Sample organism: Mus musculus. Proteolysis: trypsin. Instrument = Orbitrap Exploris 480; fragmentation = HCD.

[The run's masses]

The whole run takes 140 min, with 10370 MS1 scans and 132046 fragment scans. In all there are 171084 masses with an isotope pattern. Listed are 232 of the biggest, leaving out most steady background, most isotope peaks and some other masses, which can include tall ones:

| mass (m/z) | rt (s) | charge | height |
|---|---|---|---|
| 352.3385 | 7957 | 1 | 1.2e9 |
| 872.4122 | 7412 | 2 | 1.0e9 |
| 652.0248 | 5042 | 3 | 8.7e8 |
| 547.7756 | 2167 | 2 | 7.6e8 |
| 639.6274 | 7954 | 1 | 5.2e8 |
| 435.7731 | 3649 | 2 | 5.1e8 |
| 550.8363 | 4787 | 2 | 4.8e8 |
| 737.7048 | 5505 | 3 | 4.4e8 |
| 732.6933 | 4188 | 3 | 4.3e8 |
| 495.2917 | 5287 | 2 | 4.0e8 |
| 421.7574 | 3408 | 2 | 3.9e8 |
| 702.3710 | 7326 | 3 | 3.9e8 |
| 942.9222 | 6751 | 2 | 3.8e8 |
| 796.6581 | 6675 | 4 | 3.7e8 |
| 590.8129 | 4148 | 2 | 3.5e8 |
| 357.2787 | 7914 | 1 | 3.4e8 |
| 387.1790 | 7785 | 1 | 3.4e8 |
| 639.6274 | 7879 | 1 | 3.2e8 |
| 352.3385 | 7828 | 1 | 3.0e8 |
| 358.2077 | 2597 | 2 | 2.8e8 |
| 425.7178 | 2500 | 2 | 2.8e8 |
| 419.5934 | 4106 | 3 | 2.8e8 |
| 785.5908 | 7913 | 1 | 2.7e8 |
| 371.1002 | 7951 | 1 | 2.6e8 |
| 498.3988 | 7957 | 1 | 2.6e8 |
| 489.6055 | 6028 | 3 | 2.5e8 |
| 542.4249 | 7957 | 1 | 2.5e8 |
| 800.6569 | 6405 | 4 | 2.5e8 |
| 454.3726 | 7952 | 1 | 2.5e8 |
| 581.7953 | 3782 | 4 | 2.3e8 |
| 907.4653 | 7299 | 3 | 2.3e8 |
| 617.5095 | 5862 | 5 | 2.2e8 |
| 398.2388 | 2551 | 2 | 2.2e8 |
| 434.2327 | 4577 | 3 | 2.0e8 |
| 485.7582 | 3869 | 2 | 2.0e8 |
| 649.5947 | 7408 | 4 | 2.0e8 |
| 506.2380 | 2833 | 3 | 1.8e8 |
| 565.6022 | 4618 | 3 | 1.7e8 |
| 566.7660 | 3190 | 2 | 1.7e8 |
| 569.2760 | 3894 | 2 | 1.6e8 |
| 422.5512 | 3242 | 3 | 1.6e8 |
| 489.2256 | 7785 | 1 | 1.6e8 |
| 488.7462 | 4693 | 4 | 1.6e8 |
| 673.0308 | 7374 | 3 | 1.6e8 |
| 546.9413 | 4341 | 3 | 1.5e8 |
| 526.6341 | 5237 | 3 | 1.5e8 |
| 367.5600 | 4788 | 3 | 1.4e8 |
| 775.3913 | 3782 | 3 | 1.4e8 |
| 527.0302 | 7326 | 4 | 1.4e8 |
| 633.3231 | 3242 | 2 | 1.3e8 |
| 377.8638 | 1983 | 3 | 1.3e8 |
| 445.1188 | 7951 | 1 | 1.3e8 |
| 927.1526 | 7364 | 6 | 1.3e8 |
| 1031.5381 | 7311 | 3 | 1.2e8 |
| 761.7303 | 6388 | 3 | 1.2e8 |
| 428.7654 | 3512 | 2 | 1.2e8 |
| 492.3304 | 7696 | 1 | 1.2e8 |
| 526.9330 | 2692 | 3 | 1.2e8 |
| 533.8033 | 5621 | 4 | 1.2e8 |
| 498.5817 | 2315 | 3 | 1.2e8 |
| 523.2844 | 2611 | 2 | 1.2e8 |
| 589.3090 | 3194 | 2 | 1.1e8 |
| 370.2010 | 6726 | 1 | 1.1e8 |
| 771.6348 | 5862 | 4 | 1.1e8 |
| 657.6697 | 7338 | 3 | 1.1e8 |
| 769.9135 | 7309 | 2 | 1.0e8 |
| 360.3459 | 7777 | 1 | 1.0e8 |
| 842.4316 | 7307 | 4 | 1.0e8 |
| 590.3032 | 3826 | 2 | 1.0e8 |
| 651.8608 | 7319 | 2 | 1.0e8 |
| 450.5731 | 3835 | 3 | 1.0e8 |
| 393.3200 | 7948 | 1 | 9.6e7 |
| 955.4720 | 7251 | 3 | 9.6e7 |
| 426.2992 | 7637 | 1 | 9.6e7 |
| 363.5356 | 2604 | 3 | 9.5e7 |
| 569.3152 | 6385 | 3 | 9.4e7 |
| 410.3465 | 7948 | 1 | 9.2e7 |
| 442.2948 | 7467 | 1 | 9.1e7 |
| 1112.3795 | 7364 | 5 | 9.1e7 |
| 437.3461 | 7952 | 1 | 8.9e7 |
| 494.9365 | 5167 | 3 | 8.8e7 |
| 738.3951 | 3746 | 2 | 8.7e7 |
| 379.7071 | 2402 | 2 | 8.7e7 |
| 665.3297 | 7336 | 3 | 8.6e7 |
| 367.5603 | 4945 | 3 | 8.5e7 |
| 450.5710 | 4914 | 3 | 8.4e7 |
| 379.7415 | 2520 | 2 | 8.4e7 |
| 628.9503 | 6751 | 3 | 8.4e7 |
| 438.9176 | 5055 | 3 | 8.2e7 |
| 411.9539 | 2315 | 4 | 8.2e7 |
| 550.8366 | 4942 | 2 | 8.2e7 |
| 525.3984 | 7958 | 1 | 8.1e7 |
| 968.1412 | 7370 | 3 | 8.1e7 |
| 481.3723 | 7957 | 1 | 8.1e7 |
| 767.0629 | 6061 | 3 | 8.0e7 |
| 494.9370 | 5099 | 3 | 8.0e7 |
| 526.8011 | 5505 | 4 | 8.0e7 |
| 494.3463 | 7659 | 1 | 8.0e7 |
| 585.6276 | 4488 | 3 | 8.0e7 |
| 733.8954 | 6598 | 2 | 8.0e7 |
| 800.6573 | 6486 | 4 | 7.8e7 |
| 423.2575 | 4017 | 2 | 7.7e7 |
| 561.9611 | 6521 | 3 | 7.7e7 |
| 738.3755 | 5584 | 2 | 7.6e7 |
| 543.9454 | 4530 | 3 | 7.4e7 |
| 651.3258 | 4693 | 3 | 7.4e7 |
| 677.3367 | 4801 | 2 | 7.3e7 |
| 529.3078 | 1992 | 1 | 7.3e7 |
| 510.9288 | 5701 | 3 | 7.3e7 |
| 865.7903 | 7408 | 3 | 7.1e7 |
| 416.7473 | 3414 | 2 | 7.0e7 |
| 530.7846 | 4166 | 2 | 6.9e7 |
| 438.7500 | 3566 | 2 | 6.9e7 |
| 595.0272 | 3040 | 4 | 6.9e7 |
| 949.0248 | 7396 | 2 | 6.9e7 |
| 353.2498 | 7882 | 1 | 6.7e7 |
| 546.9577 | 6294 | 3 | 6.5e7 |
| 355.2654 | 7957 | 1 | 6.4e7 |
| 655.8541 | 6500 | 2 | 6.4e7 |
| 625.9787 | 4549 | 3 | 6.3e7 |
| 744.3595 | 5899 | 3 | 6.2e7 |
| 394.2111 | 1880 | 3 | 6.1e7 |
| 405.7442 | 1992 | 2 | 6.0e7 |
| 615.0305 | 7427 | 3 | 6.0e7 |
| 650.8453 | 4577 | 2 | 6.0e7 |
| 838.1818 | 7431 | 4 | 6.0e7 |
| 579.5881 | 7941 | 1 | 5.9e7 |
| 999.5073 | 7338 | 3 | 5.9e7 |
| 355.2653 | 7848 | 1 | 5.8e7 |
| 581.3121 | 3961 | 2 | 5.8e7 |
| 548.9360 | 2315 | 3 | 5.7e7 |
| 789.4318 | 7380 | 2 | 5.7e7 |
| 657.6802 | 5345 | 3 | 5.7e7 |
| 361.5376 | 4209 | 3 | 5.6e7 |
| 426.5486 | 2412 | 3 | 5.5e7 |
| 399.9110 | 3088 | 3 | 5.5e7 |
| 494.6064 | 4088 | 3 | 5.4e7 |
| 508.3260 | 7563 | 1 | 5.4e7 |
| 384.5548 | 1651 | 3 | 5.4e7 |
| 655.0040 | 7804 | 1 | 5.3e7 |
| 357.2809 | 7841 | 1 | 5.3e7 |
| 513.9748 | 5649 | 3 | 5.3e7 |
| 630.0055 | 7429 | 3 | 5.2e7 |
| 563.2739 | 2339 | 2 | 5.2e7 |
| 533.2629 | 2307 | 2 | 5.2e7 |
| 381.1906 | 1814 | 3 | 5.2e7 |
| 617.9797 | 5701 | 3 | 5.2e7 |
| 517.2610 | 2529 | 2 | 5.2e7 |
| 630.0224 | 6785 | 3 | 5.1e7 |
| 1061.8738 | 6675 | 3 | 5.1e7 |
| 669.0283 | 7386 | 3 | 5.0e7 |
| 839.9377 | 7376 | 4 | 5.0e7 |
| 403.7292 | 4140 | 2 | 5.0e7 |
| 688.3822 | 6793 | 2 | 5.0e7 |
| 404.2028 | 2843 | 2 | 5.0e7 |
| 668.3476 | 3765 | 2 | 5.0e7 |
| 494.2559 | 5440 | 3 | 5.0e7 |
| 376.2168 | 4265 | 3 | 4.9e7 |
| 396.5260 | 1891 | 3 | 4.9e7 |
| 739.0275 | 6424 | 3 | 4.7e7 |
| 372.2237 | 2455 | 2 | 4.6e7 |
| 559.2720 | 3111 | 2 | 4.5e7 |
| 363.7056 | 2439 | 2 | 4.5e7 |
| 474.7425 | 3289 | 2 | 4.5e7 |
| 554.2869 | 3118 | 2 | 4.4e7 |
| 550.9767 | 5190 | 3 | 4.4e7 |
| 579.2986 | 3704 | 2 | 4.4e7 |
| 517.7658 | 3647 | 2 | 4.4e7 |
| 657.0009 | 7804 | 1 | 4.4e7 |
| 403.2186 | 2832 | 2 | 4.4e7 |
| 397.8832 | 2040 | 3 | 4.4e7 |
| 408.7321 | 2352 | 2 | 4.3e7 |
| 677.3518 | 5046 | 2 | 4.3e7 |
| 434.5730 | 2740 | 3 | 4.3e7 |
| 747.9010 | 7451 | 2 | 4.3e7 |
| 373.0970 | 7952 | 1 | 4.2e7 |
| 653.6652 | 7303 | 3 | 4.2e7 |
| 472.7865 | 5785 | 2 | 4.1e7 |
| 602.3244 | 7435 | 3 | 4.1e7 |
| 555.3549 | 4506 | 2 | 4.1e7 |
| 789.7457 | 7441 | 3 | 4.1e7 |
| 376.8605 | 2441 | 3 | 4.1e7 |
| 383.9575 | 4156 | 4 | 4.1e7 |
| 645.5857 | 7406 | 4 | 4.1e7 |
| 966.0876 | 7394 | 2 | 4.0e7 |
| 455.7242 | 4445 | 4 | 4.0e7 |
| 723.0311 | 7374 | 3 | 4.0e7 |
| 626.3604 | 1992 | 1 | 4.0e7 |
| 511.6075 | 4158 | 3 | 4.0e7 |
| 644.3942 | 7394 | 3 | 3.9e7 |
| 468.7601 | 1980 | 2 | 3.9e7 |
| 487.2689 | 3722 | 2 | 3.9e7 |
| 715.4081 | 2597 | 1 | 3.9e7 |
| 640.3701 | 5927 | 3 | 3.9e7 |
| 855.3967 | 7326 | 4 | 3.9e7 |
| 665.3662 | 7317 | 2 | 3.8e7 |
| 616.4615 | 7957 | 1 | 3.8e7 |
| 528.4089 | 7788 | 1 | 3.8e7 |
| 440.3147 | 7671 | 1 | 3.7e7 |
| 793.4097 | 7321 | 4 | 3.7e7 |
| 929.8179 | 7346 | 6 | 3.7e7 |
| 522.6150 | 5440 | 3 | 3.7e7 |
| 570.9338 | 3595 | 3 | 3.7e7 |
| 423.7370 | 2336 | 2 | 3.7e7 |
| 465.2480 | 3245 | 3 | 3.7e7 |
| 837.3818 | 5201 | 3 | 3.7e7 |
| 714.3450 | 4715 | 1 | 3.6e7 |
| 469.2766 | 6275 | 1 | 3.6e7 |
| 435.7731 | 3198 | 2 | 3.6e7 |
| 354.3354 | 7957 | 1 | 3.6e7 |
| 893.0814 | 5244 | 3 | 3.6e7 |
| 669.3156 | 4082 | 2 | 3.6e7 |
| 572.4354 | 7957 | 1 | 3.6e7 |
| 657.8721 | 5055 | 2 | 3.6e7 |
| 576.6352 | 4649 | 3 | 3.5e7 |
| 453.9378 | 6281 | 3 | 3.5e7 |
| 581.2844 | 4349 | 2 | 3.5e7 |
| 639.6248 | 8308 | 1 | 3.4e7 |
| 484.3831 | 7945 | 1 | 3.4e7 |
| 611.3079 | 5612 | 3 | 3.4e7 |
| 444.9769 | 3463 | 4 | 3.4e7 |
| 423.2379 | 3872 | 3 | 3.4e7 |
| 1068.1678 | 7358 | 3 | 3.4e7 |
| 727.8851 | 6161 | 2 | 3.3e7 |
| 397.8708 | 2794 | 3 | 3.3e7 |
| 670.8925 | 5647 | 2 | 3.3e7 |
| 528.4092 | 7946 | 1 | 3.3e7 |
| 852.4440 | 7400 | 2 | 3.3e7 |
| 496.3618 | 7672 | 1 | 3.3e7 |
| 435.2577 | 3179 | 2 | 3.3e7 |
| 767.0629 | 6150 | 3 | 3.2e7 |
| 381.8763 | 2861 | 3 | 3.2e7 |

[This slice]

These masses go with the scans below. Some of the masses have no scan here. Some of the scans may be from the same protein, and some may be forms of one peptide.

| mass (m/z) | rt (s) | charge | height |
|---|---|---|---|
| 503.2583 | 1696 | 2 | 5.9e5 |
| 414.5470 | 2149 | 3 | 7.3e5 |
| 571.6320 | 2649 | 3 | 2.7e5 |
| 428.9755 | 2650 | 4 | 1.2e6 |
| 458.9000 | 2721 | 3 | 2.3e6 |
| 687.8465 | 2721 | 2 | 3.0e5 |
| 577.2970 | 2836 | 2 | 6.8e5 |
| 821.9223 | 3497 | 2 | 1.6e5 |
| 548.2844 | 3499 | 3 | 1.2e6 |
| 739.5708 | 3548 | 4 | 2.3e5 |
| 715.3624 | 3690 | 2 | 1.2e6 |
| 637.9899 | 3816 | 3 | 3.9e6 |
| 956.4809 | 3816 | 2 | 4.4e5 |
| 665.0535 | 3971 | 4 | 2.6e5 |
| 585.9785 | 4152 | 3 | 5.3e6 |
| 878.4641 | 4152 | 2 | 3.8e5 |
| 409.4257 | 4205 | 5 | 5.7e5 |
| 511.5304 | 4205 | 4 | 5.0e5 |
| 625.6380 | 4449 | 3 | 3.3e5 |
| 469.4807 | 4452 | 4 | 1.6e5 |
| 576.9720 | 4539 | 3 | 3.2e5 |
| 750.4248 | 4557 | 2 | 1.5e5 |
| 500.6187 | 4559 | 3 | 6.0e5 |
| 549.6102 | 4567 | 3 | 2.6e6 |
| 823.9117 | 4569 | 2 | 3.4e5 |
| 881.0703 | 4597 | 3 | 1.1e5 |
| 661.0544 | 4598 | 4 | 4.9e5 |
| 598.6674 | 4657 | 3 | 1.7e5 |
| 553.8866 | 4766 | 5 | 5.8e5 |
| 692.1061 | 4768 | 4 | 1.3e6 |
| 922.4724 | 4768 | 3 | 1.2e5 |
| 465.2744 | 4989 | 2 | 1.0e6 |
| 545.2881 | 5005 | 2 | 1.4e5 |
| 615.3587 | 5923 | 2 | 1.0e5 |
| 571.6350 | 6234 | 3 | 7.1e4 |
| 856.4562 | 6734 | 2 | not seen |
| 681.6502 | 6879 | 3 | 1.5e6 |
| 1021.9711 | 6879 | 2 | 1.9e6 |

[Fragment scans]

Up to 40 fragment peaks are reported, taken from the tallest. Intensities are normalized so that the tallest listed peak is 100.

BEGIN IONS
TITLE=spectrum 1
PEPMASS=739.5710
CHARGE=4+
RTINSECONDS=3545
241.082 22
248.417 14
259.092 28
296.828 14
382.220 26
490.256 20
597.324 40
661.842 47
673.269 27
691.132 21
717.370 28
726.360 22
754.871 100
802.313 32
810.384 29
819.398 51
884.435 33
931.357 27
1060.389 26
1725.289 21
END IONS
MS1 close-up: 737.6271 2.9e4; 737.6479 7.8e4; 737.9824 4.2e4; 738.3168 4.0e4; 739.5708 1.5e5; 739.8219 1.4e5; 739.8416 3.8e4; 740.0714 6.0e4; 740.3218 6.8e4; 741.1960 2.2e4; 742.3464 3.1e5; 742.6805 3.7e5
Matched peaks: [(382.220, "y_6(2+)"), (490.256, "y_8(2+)"), (597.324, "y_10(2+)"), (661.842, "y_11(2+)"), (726.360, "y_12(2+)"), (754.871, "y_13(2+)"), (819.398, "y_14(2+)"), (673.269, "b_6"), (802.313, "b_7"), (931.357, "b_8"), (1060.389, "b_9"), (717.370, "y_12-H2O(2+)"), (810.384, "y_14-H2O(2+)"), (241.082, "EE-H2O internal"), (259.092, "EE internal")]
Candidate peptides:
1. SPTEEEEEEEEEGEETISEPRPHTR 90%
Source protein: BRISC and BRCA1-A complex member 1 (Babam1, Q3UI43)

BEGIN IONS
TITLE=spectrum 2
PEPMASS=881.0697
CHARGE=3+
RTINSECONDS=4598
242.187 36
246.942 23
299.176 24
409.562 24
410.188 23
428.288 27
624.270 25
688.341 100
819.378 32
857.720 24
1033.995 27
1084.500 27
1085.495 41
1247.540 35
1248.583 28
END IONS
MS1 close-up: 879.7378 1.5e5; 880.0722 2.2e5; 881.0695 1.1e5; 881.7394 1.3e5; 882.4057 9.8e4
Matched peaks: [(688.341, "y_6"), (819.378, "y_7"), (410.188, "y_7(2+)"), (1084.500, "b_10"), (1247.540, "b_11"), (624.270, "b_11(2+)")]
Candidate peptides:
1. LSVQTHSTDDYINANYMPGYHSK 60%
Source protein: Receptor-type tyrosine-protein phosphatase eta (Ptprj, Q64455), if the peptide is right

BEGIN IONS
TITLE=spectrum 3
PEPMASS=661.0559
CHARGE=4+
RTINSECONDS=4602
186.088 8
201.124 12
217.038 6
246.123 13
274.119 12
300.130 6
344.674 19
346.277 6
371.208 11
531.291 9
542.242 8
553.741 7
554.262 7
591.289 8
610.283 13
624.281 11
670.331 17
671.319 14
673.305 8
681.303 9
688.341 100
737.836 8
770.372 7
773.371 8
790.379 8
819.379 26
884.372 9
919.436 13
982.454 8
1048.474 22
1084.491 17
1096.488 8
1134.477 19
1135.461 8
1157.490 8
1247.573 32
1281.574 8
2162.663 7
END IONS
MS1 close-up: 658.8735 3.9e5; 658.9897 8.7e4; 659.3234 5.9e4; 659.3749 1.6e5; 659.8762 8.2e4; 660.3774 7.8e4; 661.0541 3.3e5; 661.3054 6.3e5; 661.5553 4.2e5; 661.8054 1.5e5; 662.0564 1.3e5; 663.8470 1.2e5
Matched peaks: [(371.208, "y_3"), (591.289, "y_5"), (688.341, "y_6"), (344.674, "y_6(2+)"), (819.379, "y_7"), (982.454, "y_8"), (1096.488, "y_9"), (1281.574, "y_11"), (201.124, "b_2"), (1084.491, "b_10"), (1247.573, "b_11"), (624.281, "b_11(2+)"), (737.836, "b_13(2+)"), (773.371, "b_14(2+)"), (670.331, "y_6-H2O"), (671.319, "y_6-NH3"), (186.088, "NA internal"), (300.130, "NAN internal")]
Candidate peptides:
1. LSVQTHSTDDYINANYMPGYHSK 99%
Source protein: Receptor-type tyrosine-protein phosphatase eta (Ptprj, Q64455)

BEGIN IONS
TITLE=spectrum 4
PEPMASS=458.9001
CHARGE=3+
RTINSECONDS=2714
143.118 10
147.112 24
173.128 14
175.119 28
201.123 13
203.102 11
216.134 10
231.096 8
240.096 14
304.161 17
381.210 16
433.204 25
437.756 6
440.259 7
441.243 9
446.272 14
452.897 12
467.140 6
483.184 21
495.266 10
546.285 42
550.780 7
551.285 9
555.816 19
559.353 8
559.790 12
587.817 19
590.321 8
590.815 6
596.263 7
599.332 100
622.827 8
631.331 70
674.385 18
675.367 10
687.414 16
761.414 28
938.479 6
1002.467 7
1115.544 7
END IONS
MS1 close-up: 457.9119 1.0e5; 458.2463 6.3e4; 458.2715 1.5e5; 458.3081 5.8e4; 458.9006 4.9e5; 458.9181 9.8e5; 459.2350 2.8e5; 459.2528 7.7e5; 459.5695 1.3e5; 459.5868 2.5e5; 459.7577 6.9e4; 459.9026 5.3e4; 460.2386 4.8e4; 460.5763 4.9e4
Matched peaks: [(175.119, "y_1"), (304.161, "y_2"), (433.204, "y_3"), (546.285, "y_4"), (674.385, "y_5"), (761.414, "y_6"), (381.210, "y_6(2+)"), (437.756, "y_7(2+)"), (495.266, "y_8(2+)"), (559.790, "y_9(2+)"), (550.780, "y_9-H2O(2+)"), (240.096, "b_2-NH3"), (483.184, "b_4-H2O"), (596.263, "b_5-H2O"), (452.897, "p-H2O(3+)")]
Candidate peptides:
1. QQEDISKLEER 99%
Source protein: Macrophage scavenger receptor types I and II (Msr1, P30204)

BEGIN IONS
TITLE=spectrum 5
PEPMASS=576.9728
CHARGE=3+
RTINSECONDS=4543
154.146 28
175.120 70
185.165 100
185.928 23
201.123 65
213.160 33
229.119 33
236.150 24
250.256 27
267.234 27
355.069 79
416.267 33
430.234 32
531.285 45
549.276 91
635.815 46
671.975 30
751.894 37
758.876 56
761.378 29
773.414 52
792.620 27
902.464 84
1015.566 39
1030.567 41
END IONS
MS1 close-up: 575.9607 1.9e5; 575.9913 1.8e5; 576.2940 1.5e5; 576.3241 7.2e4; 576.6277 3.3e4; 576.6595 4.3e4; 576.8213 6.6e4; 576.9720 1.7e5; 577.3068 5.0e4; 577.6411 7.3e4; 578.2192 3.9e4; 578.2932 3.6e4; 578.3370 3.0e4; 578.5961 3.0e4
Matched peaks: [(175.120, "y_1"), (416.267, "y_3"), (531.285, "y_4"), (773.414, "y_6"), (902.464, "y_7"), (1030.567, "y_8"), (758.876, "y_12(2+)"), (213.160, "b_2"), (635.815, "y_10-H2O(2+)"), (185.165, "a_2"), (201.123, "DI-CO internal"), (229.119, "DI internal")]
Candidate peptides:
1. LVDIEEKEELDLQR 99%
Source protein: Ras GTPase-activating protein 4 (Rasa4, Q6PFQ7)

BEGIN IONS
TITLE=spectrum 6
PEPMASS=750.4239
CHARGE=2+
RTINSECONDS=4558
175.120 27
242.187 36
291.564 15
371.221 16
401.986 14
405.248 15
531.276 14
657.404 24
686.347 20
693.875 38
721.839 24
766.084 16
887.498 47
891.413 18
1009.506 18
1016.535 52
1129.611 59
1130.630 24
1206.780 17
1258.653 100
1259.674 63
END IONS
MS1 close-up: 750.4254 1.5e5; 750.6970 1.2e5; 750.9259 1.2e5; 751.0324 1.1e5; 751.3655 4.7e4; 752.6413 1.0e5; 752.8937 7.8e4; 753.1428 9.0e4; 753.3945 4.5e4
Matched peaks: [(175.120, "y_1"), (657.404, "y_5"), (887.498, "y_7"), (1016.535, "y_8"), (1129.611, "y_9"), (1258.653, "y_10"), (693.875, "y_11(2+)"), (242.187, "b_2")]
Candidate peptides:
1. IKELETEIQQLR 99%
Source protein: Protein diaphanous homolog 2 (Diaph2, O70566)

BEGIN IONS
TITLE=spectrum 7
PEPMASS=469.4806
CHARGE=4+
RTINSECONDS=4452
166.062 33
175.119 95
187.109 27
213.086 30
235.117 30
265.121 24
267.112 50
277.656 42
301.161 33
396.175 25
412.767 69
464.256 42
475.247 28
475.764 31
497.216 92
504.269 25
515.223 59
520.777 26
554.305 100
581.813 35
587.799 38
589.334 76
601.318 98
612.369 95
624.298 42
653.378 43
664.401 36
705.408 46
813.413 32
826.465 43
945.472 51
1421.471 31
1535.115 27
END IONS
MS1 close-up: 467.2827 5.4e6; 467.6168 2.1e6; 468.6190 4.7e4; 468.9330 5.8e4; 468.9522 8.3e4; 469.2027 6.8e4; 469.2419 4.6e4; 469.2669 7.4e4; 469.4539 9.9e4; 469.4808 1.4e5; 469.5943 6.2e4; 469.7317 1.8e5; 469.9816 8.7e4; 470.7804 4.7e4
Matched peaks: [(175.119, "y_1"), (554.305, "y_4"), (277.656, "y_4(2+)"), (653.378, "y_5"), (945.472, "y_7"), (624.298, "y_10(2+)"), (267.112, "b_2"), (515.223, "b_4"), (497.216, "b_4-H2O")]
Candidate peptides:
1. HEFTLSSQEYVHELR 99%
Source protein: Protein diaphanous homolog 2 (Diaph2, O70566)

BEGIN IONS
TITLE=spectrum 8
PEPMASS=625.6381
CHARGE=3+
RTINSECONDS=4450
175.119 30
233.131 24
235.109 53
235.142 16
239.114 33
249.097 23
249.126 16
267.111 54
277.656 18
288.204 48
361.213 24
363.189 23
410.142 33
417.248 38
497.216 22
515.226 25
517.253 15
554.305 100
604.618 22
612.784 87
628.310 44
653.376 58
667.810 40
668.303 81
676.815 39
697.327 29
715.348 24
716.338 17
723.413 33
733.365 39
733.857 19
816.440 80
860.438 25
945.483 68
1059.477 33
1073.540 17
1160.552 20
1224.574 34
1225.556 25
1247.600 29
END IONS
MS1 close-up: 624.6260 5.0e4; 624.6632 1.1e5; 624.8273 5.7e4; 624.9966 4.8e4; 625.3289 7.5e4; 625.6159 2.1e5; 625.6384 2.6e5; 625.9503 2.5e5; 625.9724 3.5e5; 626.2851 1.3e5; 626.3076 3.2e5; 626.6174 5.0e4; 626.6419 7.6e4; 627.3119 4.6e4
Same neutral mass as scan 7, in a different charge state and at about the same time. Recurring here: that scan's b_2, b_4, y_1, y_4, y_4(2+), y_5 and y_7.
Matched peaks: [(175.119, "y_1"), (288.204, "y_2"), (417.248, "y_3"), (554.305, "y_4"), (277.656, "y_4(2+)"), (653.376, "y_5"), (816.440, "y_6"), (945.483, "y_7"), (1073.540, "y_8"), (1247.600, "y_10"), (267.111, "b_2"), (515.226, "b_4"), (628.310, "b_5"), (715.348, "b_6"), (1059.477, "b_9"), (249.097, "b_2-H2O"), (497.216, "b_4-H2O"), (697.327, "b_6-H2O"), (239.114, "a_2"), (249.126, "FT internal")]
Candidate peptides:
1. HEFTLSSQEYVHELR 99%
Source protein: Protein diaphanous homolog 2 (Diaph2, O70566)

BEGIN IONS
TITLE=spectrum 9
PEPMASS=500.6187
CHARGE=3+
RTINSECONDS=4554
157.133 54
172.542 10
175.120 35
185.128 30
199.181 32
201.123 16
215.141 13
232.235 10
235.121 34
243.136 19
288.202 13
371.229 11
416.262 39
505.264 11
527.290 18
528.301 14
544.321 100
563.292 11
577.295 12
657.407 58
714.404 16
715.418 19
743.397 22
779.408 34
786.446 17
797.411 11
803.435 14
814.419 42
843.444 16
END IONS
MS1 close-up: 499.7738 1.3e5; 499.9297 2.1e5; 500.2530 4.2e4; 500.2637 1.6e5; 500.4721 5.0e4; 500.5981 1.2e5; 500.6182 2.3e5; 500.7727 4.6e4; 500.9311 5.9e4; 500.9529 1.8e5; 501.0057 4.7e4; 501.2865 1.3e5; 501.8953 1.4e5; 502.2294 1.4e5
Matched peaks: [(175.120, "y_1"), (288.202, "y_2"), (416.262, "y_3"), (544.321, "y_4"), (657.407, "y_5"), (786.446, "y_6"), (371.229, "b_3"), (714.404, "b_6"), (843.444, "b_7"), (527.290, "y_4-NH3"), (215.141, "EL-CO internal"), (243.136, "EL internal")]
Candidate peptides:
1. IKELETEIQQLR 99%
Source protein: Protein diaphanous homolog 2 (Diaph2, O70566)

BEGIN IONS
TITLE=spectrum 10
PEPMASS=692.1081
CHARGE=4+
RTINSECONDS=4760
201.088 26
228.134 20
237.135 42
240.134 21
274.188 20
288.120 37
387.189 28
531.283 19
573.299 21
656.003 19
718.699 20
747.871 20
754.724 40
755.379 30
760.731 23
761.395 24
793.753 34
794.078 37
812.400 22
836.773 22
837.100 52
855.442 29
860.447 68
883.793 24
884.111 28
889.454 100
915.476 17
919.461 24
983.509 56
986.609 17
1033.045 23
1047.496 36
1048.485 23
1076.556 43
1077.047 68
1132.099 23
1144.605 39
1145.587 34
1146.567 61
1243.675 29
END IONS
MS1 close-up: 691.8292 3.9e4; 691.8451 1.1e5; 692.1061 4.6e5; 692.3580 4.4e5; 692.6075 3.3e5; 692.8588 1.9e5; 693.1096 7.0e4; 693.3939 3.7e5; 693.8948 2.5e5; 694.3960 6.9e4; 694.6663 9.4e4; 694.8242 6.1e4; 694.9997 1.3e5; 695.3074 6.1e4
Matched peaks: [(274.188, "y_2"), (1144.605, "y_9"), (1243.675, "y_10"), (919.461, "y_15(2+)"), (983.509, "y_16(2+)"), (656.003, "y_16(3+)"), (1033.045, "y_17(2+)"), (1076.556, "y_18(2+)"), (760.731, "y_19(3+)"), (793.753, "y_20(3+)"), (836.773, "y_21(3+)"), (860.447, "y_22(3+)"), (889.454, "y_23(3+)"), (387.189, "b_4"), (240.134, "b_3-H2O"), (201.088, "AE internal"), (228.134, "VQ internal"), (237.135, "HV internal"), (288.120, "SAE internal"), (837.100, "y_21(3+)+i")]
Candidate peptides:
1. VSAEVQSVKEEQAHVEQEVKQEVR 99%
Source protein: Macrophage scavenger receptor types I and II (Msr1, P30204)

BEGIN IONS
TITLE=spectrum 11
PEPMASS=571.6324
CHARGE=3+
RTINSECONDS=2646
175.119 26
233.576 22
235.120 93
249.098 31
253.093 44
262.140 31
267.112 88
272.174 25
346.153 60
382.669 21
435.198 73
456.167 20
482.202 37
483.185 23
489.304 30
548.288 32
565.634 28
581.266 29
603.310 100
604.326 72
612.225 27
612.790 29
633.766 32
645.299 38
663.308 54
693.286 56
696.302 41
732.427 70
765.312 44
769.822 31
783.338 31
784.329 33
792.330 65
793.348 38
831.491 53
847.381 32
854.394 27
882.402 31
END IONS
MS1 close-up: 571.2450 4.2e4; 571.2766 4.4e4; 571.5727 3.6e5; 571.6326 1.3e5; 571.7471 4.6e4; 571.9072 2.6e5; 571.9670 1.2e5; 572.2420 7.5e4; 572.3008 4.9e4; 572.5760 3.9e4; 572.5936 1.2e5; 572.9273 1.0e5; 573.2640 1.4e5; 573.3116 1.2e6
Matched peaks: [(262.140, "y_2"), (489.304, "y_4"), (604.326, "y_5"), (732.427, "y_6"), (831.491, "y_7"), (267.112, "b_2"), (482.202, "b_4"), (581.266, "b_5"), (696.302, "b_6"), (783.338, "b_7"), (882.402, "b_8"), (612.790, "b_11(2+)"), (249.098, "b_2-H2O"), (765.312, "b_7-H2O"), (565.634, "p-H2O(3+)")]
Candidate peptides:
1. HESQVDSVVKDVKDK 99%
Source protein: Receptor expression-enhancing protein (Reep5, G3X8R0)

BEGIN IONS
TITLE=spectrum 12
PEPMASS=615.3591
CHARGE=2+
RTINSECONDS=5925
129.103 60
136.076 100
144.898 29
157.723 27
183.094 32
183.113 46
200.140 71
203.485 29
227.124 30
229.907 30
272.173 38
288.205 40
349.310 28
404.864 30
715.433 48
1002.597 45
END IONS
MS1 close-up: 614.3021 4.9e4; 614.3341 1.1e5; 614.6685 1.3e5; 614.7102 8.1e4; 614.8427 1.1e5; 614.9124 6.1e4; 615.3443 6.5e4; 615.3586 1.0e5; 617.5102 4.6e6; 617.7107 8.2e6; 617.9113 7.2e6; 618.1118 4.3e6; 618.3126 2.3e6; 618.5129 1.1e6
Matched peaks: [(288.205, "y_2"), (200.140, "b_2"), (183.113, "b_2-NH3")]
Candidate peptides:
1. KASTNNRGLLR 60%
Source protein: Ras GTPase-activating protein 4 (Rasa4, Q6PFQ7), if the peptide is right

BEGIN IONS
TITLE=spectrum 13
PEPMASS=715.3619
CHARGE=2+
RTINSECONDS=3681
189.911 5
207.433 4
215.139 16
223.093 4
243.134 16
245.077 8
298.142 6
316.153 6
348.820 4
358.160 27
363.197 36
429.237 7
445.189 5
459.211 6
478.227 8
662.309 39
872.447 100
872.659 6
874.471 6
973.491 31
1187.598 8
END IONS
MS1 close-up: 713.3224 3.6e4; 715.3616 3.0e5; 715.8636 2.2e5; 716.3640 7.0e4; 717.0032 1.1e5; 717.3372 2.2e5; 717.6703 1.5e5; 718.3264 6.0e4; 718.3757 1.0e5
Matched peaks: [(363.197, "y_3"), (478.227, "y_4"), (662.309, "y_6"), (872.447, "y_8"), (973.491, "y_9"), (1187.598, "y_11"), (243.134, "b_2"), (358.160, "b_3"), (215.139, "a_2"), (245.077, "ED internal"), (445.189, "EDVT internal")]
Candidate peptides:
1. IEDVTPIPSDSTR 99%
Source protein: Small ribosomal subunit protein uS11 (Rps14, P62264)

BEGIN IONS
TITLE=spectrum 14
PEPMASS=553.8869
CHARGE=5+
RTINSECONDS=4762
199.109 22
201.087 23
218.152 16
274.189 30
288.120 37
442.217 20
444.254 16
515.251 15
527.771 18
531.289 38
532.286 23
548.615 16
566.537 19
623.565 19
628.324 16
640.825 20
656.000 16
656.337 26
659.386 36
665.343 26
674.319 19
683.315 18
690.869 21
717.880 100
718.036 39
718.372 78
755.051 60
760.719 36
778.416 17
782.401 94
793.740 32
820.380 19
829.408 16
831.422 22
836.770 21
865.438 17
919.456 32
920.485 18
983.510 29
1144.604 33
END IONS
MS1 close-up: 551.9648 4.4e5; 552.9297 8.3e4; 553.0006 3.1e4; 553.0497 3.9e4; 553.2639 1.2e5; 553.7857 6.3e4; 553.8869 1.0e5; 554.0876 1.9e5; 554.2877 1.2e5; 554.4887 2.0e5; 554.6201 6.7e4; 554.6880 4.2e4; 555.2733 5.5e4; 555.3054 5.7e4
The same neutral mass as scan 10, in a different charge state and at about the same time. The peaks in common include that scan's y_2, y_9, y_15(2+), y_16(2+), y_16(3+), y_19(3+), y_20(3+) and y_21(3+).
Matched peaks: [(274.189, "y_2"), (531.289, "y_4"), (659.386, "y_5"), (444.254, "y_7(2+)"), (1144.604, "y_9"), (690.869, "y_11(2+)"), (919.456, "y_15(2+)"), (983.510, "y_16(2+)"), (656.000, "y_16(3+)"), (718.036, "y_18(3+)"), (760.719, "y_19(3+)"), (793.740, "y_20(3+)"), (836.770, "y_21(3+)"), (831.422, "b_22(3+)"), (717.880, "y_12-NH3(2+)"), (782.401, "b_8-H2O"), (201.087, "AE internal"), (288.120, "SAE internal"), (515.251, "KEEQ internal"), (656.337, "y_16(3+)+i"), (718.372, "y_18(3+)+i")]
Candidate peptides:
1. VSAEVQSVKEEQAHVEQEVKQEVR 99%
Source protein: Macrophage scavenger receptor types I and II (Msr1, P30204)

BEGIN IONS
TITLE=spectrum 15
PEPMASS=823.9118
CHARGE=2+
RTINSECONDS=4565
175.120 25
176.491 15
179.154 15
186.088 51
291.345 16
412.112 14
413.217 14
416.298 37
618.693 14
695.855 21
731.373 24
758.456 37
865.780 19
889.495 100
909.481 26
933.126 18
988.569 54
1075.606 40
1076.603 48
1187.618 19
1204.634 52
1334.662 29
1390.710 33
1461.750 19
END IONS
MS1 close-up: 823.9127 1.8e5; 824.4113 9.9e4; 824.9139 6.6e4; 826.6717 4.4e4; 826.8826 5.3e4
Matched peaks: [(175.120, "y_1"), (416.298, "y_3"), (758.456, "y_6"), (889.495, "y_7"), (988.569, "y_8"), (1075.606, "y_9"), (1204.634, "y_10"), (1390.710, "y_12"), (695.855, "y_12(2+)"), (1461.750, "y_13"), (731.373, "y_13(2+)"), (186.088, "b_2"), (1187.618, "y_10-NH3"), (1076.603, "y_9+i")]
Candidate peptides:
1. ANAGEESVMNLDKLR 99%
Source protein: Succinate dehydrogenase [ubiquinone] flavoprotein subunit, mitochondrial (Sdha, Q8K2B3)

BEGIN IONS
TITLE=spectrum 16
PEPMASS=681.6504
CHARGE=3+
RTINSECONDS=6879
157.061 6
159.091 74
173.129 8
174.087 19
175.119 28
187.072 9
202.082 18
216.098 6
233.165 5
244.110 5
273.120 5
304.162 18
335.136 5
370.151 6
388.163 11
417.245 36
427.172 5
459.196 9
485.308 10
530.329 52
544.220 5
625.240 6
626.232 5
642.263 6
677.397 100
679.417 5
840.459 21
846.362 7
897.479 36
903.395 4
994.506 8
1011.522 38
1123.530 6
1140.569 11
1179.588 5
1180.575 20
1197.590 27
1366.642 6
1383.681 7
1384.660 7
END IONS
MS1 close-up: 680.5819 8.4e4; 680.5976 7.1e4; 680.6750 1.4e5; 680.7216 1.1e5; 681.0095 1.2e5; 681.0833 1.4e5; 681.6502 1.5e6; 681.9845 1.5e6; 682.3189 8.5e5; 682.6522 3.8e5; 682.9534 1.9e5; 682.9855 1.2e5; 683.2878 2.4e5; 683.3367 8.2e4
Matched peaks: [(175.119, "y_1"), (304.162, "y_2"), (417.245, "y_3"), (530.329, "y_4"), (677.397, "y_5"), (840.459, "y_6"), (897.479, "y_7"), (1011.522, "y_8"), (1140.569, "y_9"), (1197.590, "y_10"), (1383.681, "y_11"), (202.082, "b_2"), (388.163, "b_3"), (846.362, "b_7"), (994.506, "y_8-NH3"), (1123.530, "y_9-NH3"), (1179.588, "y_10-H2O"), (1180.575, "y_10-NH3"), (1366.642, "y_11-NH3"), (370.151, "b_3-H2O"), (427.172, "b_4-H2O"), (642.263, "b_6-H2O"), (174.087, "a_2"), (187.072, "GE internal"), (216.098, "SQ internal"), (244.110, "WG internal"), (273.120, "GSQ internal"), (335.136, "NGY internal"), (459.196, "WGSQ internal"), (159.091, "immonium W")]
Candidate peptides:
1. NSWGSQWGENGYFLIER 99%
Source protein: Pro-cathepsin H (Ctsh, P49935)

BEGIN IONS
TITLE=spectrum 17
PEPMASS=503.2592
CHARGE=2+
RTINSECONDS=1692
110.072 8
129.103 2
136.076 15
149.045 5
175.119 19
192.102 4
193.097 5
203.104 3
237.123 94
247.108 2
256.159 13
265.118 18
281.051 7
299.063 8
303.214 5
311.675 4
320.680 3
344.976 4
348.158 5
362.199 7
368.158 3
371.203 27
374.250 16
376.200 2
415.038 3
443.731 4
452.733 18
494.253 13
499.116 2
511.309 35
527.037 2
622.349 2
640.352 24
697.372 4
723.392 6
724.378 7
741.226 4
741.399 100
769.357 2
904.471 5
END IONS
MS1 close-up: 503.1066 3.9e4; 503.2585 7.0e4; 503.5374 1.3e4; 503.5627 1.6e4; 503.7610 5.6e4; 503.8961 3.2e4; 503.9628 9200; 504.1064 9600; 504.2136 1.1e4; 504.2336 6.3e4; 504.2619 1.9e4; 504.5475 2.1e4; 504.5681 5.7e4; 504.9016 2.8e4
Matched peaks: [(175.119, "y_1"), (741.399, "y_6"), (371.203, "y_6(2+)"), (904.471, "y_7"), (452.733, "y_7(2+)"), (265.118, "b_2"), (724.378, "y_6-NH3"), (247.108, "b_2-H2O"), (237.123, "a_2"), (494.253, "p-H2O(2+)"), (136.076, "immonium Y")]
Candidate peptides:
1. TYNQVQPR 75%
Source protein: Uncharacterized protein (Slc35a3, Q3UCA4), if the peptide is right

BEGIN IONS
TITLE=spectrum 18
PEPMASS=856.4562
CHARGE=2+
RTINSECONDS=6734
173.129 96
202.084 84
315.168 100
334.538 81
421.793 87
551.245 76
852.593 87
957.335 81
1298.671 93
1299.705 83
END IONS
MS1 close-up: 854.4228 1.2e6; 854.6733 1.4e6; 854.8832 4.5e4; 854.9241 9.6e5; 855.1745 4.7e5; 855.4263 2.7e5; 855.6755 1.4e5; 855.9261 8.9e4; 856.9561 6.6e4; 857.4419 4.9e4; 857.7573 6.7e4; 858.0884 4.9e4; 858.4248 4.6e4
Matched peaks: [(1298.671, "y_11"), (202.084, "b_2"), (315.168, "b_3")]
Candidate peptides:
1. SNLVAMEQSILHLEK 60%
Source protein: Protein diaphanous homolog 2 (Diaph2, O70566), if the peptide is right

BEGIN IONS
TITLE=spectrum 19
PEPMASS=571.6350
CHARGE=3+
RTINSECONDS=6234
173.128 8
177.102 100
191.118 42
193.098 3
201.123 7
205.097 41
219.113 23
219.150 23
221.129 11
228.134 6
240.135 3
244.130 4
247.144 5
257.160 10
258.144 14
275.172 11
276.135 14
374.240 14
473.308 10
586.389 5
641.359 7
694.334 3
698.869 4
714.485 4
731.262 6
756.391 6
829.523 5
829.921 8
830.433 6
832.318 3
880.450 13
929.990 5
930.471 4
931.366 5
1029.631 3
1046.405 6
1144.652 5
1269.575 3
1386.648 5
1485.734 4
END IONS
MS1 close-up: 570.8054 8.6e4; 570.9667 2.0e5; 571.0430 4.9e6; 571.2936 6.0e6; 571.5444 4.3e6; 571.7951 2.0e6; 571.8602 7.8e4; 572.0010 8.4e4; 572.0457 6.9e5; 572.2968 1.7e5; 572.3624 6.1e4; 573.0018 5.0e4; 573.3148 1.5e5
Matched peaks: [(275.172, "y_3"), (1386.648, "y_13"), (1485.734, "y_14"), (201.123, "y_2-NH3"), (257.160, "y_3-H2O"), (258.144, "y_3-NH3")]
Candidate peptides:
1. LLVAKM[Oxidation]GQDGHDRGAK at M+1 35%
Source protein: Methylmalonyl-CoA mutase, mitochondrial (Mmut, P16332), if the peptide is right

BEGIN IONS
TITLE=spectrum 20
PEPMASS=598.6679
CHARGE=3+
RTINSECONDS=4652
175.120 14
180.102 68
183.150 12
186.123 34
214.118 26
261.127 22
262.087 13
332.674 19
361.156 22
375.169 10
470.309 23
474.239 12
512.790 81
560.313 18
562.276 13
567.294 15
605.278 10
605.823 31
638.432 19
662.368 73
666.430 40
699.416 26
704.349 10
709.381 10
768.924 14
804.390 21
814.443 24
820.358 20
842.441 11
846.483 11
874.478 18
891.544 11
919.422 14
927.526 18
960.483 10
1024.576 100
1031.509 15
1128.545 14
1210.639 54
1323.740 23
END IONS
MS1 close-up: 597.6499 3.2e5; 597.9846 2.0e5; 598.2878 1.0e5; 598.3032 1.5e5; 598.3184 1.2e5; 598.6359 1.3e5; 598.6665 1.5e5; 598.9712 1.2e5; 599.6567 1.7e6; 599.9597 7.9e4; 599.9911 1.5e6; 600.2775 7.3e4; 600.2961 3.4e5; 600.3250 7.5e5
Matched peaks: [(175.120, "y_1"), (560.313, "y_5"), (804.390, "y_7"), (960.483, "y_9"), (1031.509, "y_10"), (1128.545, "y_11"), (470.309, "b_4"), (666.430, "b_6"), (891.544, "b_9"), (638.432, "a_6")]
Candidate peptides:
1. RVTIPVPAGVEDGQTVR 99%
Source protein: DnaJ homolog subfamily A member 3, mitochondrial (Dnaja3, Q99M87)
Looks chimeric with: IM[Oxidation]NVIGEPIDERGPIK, charge 3, m/z 599.66; its peaks: b_2 261.127, b_3 375.169, b_4 474.239, y_6 699.416, y_7 814.443, y_8 927.526, y_9 1024.576, y_11 1210.639

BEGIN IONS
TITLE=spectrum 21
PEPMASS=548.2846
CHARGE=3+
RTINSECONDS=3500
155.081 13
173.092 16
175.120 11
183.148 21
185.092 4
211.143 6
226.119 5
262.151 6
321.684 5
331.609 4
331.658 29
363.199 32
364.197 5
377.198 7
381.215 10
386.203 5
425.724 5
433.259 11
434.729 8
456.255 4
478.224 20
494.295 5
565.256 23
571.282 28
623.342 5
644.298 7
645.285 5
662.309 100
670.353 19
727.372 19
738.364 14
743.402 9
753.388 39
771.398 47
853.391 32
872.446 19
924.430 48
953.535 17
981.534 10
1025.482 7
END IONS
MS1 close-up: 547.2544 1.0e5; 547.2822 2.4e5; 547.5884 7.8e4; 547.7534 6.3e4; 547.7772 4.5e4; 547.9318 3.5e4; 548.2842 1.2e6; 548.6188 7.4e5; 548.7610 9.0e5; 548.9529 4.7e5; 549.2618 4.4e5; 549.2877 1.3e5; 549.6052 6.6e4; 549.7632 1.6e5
Relative to scan 13, the neutral mass is about 213.12 Da heavier. Recurring here: that scan's y_3, y_4, y_6 and y_8. Shifted by that mass: scan 13's b_2 to 456.255 (b_4 here), b_3 to 571.282 (b_5 here).
Matched peaks: [(175.120, "y_1"), (363.199, "y_3"), (478.224, "y_4"), (565.256, "y_5"), (662.309, "y_6"), (331.658, "y_6(2+)"), (872.446, "y_8"), (456.255, "b_4"), (571.282, "b_5"), (670.353, "b_6"), (771.398, "b_7"), (386.203, "b_7(2+)"), (434.729, "b_8(2+)"), (981.534, "b_9"), (644.298, "y_6-H2O"), (645.285, "y_6-NH3"), (753.388, "b_7-H2O"), (377.198, "b_7-H2O(2+)"), (425.724, "b_8-H2O(2+)"), (743.402, "a_7"), (953.535, "a_9"), (183.148, "PI-CO internal"), (185.092, "PS internal"), (211.143, "PI internal")]
Candidate peptides:
1. GRIEDVTPIPSDSTR 99%
Source protein: Small ribosomal subunit protein uS11 (Rps14, P62264)

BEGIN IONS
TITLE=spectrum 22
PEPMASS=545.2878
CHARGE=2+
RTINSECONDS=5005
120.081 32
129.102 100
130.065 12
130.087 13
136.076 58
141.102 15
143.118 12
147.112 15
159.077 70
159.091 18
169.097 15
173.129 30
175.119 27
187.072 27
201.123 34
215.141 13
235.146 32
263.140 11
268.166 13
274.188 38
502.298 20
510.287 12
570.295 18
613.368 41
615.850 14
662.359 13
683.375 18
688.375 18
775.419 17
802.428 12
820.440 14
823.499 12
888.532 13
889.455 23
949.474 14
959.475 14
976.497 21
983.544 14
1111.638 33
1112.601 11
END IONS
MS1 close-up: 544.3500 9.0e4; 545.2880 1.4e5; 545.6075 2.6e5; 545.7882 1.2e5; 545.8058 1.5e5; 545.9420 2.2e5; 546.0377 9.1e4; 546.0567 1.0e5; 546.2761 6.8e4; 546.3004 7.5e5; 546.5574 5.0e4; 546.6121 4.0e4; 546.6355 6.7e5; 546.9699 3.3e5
Matched peaks: [(175.119, "y_1"), (274.188, "y_2"), (502.298, "y_4"), (688.375, "y_5"), (775.419, "y_6"), (889.455, "y_7"), (976.497, "y_8"), (201.123, "b_2"), (959.475, "y_8-NH3"), (173.129, "a_2"), (159.091, "immonium W")]
Candidate peptides:
1. LSNSWLDVR 99%
Source protein: Interleukin-1 receptor-associated kinase 3 (Irak3, Q8K4B2)

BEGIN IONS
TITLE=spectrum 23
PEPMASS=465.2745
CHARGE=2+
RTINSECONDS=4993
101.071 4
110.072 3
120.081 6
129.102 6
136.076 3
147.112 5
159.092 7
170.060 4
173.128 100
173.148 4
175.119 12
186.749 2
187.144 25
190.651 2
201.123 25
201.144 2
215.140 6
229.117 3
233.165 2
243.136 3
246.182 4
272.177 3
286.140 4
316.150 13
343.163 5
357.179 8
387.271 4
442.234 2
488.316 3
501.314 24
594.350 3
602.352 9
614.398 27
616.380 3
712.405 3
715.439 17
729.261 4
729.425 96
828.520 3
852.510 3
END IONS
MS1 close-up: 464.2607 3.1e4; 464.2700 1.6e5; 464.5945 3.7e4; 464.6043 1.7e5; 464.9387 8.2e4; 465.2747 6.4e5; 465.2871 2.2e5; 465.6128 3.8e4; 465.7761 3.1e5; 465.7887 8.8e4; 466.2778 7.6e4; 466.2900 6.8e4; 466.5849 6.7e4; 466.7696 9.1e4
Matched peaks: [(175.119, "y_1"), (387.271, "y_3"), (501.314, "y_4"), (614.398, "y_5"), (729.425, "y_6"), (201.123, "b_2"), (316.150, "b_3"), (712.405, "y_6-NH3"), (173.128, "a_2"), (229.117, "LD internal"), (343.163, "DIN internal")]
Candidate peptides:
1. SLDINVLR 99%
Source protein: Stromal membrane-associated protein 2 (Smap2, Q7TN29)

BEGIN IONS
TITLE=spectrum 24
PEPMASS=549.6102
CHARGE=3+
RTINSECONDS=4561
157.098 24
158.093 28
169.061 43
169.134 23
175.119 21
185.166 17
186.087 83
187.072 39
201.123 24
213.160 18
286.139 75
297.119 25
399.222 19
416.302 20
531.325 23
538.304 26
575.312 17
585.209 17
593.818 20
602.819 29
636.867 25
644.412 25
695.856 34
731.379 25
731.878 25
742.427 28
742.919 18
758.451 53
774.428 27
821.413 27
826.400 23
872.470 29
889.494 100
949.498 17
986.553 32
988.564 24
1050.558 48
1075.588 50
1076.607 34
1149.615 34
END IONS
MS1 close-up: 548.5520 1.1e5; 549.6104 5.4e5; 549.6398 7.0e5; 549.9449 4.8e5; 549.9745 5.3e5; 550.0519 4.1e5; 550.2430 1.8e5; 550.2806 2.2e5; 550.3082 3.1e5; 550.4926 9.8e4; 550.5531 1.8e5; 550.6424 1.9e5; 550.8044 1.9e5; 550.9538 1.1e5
The same neutral mass as scan 15, in a different charge state and at about the same time. Recurring here: that scan's y_1, y_3, y_6, y_7, y_8, y_9, y_12(2+) and y_13(2+).
Matched peaks: [(175.119, "y_1"), (416.302, "y_3"), (531.325, "y_4"), (644.412, "y_5"), (758.451, "y_6"), (889.494, "y_7"), (988.564, "y_8"), (1075.588, "y_9"), (538.304, "y_9(2+)"), (602.819, "y_10(2+)"), (695.856, "y_12(2+)"), (731.379, "y_13(2+)"), (186.087, "b_2"), (872.470, "y_7-NH3"), (593.818, "y_10-H2O(2+)"), (169.061, "b_2-NH3"), (297.119, "b_4-NH3"), (158.093, "a_2"), (187.072, "GE internal"), (731.878, "y_13(2+)+i")]
Candidate peptides:
1. ANAGEESVMNLDKLR 99%
Source protein: Succinate dehydrogenase [ubiquinone] flavoprotein subunit, mitochondrial (Sdha, Q8K2B3)

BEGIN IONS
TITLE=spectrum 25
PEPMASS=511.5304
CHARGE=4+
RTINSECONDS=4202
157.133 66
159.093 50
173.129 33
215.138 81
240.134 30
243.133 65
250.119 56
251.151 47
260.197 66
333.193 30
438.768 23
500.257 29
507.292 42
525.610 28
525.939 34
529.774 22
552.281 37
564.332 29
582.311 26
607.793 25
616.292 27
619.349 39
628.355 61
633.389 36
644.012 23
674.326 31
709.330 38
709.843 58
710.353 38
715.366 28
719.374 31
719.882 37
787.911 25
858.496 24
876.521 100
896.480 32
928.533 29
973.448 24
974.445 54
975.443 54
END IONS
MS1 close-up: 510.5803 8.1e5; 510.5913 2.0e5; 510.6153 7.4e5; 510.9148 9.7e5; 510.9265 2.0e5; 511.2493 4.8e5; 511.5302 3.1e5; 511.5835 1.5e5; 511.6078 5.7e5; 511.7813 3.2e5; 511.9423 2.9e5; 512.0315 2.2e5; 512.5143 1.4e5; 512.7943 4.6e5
Matched peaks: [(260.197, "y_2"), (633.389, "y_5"), (928.533, "y_8"), (719.374, "y_13(2+)"), (787.911, "y_14(2+)"), (525.610, "y_14(3+)"), (644.012, "y_17(3+)"), (243.133, "b_2"), (215.138, "a_2"), (525.939, "y_14(3+)+i"), (719.882, "y_13(2+)+i")]
Candidate peptides:
1. IEILHGSEHVAHSPYILK 90%
Source protein: Protein O-glucosyltransferase 3 (Poglut3, G5E897)

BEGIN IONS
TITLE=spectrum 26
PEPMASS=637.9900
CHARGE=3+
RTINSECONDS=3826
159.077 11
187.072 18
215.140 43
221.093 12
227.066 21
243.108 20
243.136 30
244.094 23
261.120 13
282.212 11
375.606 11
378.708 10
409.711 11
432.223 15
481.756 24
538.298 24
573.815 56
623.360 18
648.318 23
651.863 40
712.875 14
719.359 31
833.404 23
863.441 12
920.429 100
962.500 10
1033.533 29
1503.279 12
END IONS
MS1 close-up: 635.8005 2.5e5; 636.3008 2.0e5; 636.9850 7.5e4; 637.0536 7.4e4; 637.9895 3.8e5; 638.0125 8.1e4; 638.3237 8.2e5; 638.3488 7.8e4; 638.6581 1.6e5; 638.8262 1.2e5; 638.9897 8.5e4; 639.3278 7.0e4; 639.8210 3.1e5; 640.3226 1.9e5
Matched peaks: [(261.120, "y_2"), (863.441, "b_8"), (432.223, "b_8(2+)"), (962.500, "b_9"), (481.756, "b_9(2+)"), (538.298, "b_10(2+)"), (573.815, "b_11(2+)"), (623.360, "b_12(2+)"), (651.863, "b_13(2+)"), (243.108, "y_2-H2O"), (244.094, "y_2-NH3")]
Candidate peptides:
1. TPDKVNHAVLAVGYGEQN 90%
Source protein: Pro-cathepsin H (Ctsh, P49935)

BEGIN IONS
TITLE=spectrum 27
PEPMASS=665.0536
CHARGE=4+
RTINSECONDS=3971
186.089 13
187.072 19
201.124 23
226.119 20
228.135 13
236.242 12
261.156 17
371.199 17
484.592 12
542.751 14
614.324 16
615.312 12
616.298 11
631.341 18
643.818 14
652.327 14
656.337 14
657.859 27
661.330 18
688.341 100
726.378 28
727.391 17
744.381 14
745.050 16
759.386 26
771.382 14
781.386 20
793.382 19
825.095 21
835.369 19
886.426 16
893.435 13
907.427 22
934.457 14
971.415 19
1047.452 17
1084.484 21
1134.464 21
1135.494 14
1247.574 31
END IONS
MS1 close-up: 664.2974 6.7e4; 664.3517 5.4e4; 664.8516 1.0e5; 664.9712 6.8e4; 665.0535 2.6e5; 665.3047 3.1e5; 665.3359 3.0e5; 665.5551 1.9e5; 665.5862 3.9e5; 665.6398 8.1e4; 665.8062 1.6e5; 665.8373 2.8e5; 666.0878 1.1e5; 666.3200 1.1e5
Compared with scan 3, the neutral mass is about 15.99 Da heavier. The peaks in common include that scan's b_2, b_10, b_11, y_3 and y_6. Moved by the same mass: scan 3's y_7 to 835.369.
Matched peaks: [(371.199, "y_3"), (688.341, "y_6"), (835.369, "y_7"), (201.124, "b_2"), (1084.484, "b_10"), (542.751, "b_10(2+)"), (1247.574, "b_11"), (771.382, "y_7-CH4SO"), (1135.494, "b_20-NH3(2+)")]
Candidate peptides:
1. LSVQTHSTDDYINANYM[Oxidation]PGYHSK 90%
Source protein: Receptor-type tyrosine-protein phosphatase eta (Ptprj, Q64455)

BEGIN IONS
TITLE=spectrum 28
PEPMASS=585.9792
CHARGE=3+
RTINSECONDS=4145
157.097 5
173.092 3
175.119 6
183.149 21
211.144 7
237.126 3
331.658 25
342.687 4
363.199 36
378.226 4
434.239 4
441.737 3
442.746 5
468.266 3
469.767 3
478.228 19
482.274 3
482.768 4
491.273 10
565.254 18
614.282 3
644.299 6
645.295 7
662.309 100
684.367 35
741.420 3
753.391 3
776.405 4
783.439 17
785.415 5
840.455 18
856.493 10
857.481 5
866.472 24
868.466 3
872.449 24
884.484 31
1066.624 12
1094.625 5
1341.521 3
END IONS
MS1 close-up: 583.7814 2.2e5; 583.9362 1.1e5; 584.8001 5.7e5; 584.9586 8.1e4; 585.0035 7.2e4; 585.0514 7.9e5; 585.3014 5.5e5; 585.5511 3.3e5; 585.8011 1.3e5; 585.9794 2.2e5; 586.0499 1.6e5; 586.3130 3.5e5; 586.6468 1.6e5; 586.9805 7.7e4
Compared with scan 21, the neutral mass is about 113.08 Da heavier. Recurring here: that scan's y_1, y_3, y_4, y_5, y_6, y_6(2+) and y_8. Shifted by that mass, divided by the ion's charge: scan 21's b_5 to 684.367 (b_6 here), b_6 to 783.439 (b_7 here), b_7 to 884.484 (b_8 here), b_7(2+) to 442.746 (b_8(2+) here), b_8(2+) to 491.273 (b_9(2+) here).
Matched peaks: [(175.119, "y_1"), (363.199, "y_3"), (478.228, "y_4"), (565.254, "y_5"), (662.309, "y_6"), (331.658, "y_6(2+)"), (872.449, "y_8"), (684.367, "b_6"), (342.687, "b_6(2+)"), (783.439, "b_7"), (884.484, "b_8"), (442.746, "b_8(2+)"), (491.273, "b_9(2+)"), (1094.625, "b_10"), (644.299, "y_6-H2O"), (866.472, "b_8-H2O"), (434.239, "b_8-NH3(2+)"), (482.274, "b_9-H2O(2+)"), (856.493, "a_8"), (1066.624, "a_10"), (183.149, "PI-CO internal"), (211.144, "PI internal")]
Candidate peptides:
1. IGRIEDVTPIPSDSTR 99%
Source protein: Small ribosomal subunit protein uS11 (Rps14, P62264)

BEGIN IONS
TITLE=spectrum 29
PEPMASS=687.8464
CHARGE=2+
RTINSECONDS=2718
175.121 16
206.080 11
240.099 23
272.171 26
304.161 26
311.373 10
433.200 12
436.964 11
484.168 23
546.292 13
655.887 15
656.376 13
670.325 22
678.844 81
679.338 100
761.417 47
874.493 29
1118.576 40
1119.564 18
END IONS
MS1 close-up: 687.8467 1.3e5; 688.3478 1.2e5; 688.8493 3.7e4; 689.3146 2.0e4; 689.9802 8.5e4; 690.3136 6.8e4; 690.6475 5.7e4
Same neutral mass as scan 4, at another charge and at about the same time. The peaks in common include scan 4's y_1, y_2, y_3, y_4 and y_6.
Matched peaks: [(175.121, "y_1"), (304.161, "y_2"), (433.200, "y_3"), (546.292, "y_4"), (761.417, "y_6"), (874.493, "y_7"), (1118.576, "y_9"), (656.376, "y_5-H2O"), (240.099, "b_2-NH3"), (484.168, "b_4-NH3"), (678.844, "p-H2O(2+)"), (679.338, "p-NH3(2+)")]
Candidate peptides:
1. QQEDISKLEER 99%
Source protein: Macrophage scavenger receptor types I and II (Msr1, P30204)

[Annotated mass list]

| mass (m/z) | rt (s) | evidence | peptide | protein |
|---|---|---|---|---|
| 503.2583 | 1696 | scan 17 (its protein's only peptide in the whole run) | TYNQVQPR (uncertain) | Slc35a3, if the peptide is right (rests on one peptide) |
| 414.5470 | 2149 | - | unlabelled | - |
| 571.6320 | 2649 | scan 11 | HESQVDSVVKDVKDK | Reep5 |
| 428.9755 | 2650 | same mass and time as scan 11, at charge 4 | HESQVDSVVKDVKDK | Reep5 |
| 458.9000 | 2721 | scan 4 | QQEDISKLEER | Msr1 |
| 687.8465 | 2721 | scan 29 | QQEDISKLEER | Msr1 |
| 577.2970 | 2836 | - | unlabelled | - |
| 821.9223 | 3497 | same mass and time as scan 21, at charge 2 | GRIEDVTPIPSDSTR | Rps14 |
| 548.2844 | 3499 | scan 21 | GRIEDVTPIPSDSTR | Rps14 |
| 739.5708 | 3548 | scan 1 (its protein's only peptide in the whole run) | SPTEEEEEEEEEGEETISEPRPHTR | Babam1 (rests on one peptide) |
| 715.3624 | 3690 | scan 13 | IEDVTPIPSDSTR | Rps14 |
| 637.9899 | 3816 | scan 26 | TPDKVNHAVLAVGYGEQN | Ctsh |
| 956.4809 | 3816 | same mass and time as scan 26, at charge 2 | TPDKVNHAVLAVGYGEQN | Ctsh |
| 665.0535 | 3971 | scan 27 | LSVQTHSTDDYINANYM[Oxidation]PGYHSK | Ptprj |
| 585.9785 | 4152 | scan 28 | IGRIEDVTPIPSDSTR | Rps14 |
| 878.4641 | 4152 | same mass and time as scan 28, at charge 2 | IGRIEDVTPIPSDSTR | Rps14 |
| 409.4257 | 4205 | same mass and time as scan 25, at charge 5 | IEILHGSEHVAHSPYILK | Poglut3 |
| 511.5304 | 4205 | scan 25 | IEILHGSEHVAHSPYILK | Poglut3 |
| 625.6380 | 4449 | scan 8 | HEFTLSSQEYVHELR | Diaph2 |
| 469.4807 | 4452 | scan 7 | HEFTLSSQEYVHELR | Diaph2 |
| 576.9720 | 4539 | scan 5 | LVDIEEKEELDLQR | Rasa4 |
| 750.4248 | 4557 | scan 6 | IKELETEIQQLR | Diaph2 |
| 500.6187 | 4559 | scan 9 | IKELETEIQQLR | Diaph2 |
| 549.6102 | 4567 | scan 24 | ANAGEESVMNLDKLR | Sdha |
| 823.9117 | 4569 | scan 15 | ANAGEESVMNLDKLR | Sdha |
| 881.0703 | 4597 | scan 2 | LSVQTHSTDDYINANYMPGYHSK (uncertain) | Ptprj, if the peptide is right |
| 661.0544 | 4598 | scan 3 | LSVQTHSTDDYINANYMPGYHSK | Ptprj |
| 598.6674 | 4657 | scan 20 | RVTIPVPAGVEDGQTVR | Dnaja3 |
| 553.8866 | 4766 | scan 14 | VSAEVQSVKEEQAHVEQEVKQEVR | Msr1 |
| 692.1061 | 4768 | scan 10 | VSAEVQSVKEEQAHVEQEVKQEVR | Msr1 |
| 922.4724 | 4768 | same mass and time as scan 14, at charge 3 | VSAEVQSVKEEQAHVEQEVKQEVR | Msr1 |
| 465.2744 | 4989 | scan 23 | SLDINVLR | Smap2 |
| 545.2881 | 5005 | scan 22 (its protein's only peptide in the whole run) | LSNSWLDVR | Irak3 (rests on one peptide) |
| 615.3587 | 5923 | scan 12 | KASTNNRGLLR (uncertain) | Rasa4, if the peptide is right |
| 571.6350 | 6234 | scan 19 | LLVAKM[Oxidation]GQDGHDRGAK at M+1 (only a guess) | Mmut, if the peptide is right |
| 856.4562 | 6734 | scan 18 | SNLVAMEQSILHLEK (uncertain) | Diaph2, if the peptide is right |
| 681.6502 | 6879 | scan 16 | NSWGSQWGENGYFLIER | Ctsh |
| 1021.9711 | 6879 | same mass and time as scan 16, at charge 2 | NSWGSQWGENGYFLIER | Ctsh |

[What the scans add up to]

- Scans 4, 10, 14 and 29: 2 peptides of Macrophage scavenger receptor types I and II (Msr1, P30204). These scans cover residues 212-222 and 226-249 of its 458 residues.
- Scans 6, 7, 8 and 9: 2 peptides of Protein diaphanous homolog 2 (Diaph2, O70566). These scans cover residues 156-170 and 524-535 of its 1098 residues. Scan 18 may belong here too.
- Scans 13, 21 and 28: 3 peptides of Small ribosomal subunit protein uS11 (Rps14, P62264). These scans cover residues 126-141 of its 151 residues.
- Scans 16 and 26: 2 peptides of Pro-cathepsin H (Ctsh, P49935). These scans cover residues 273-290 and 299-315 of its 333 residues.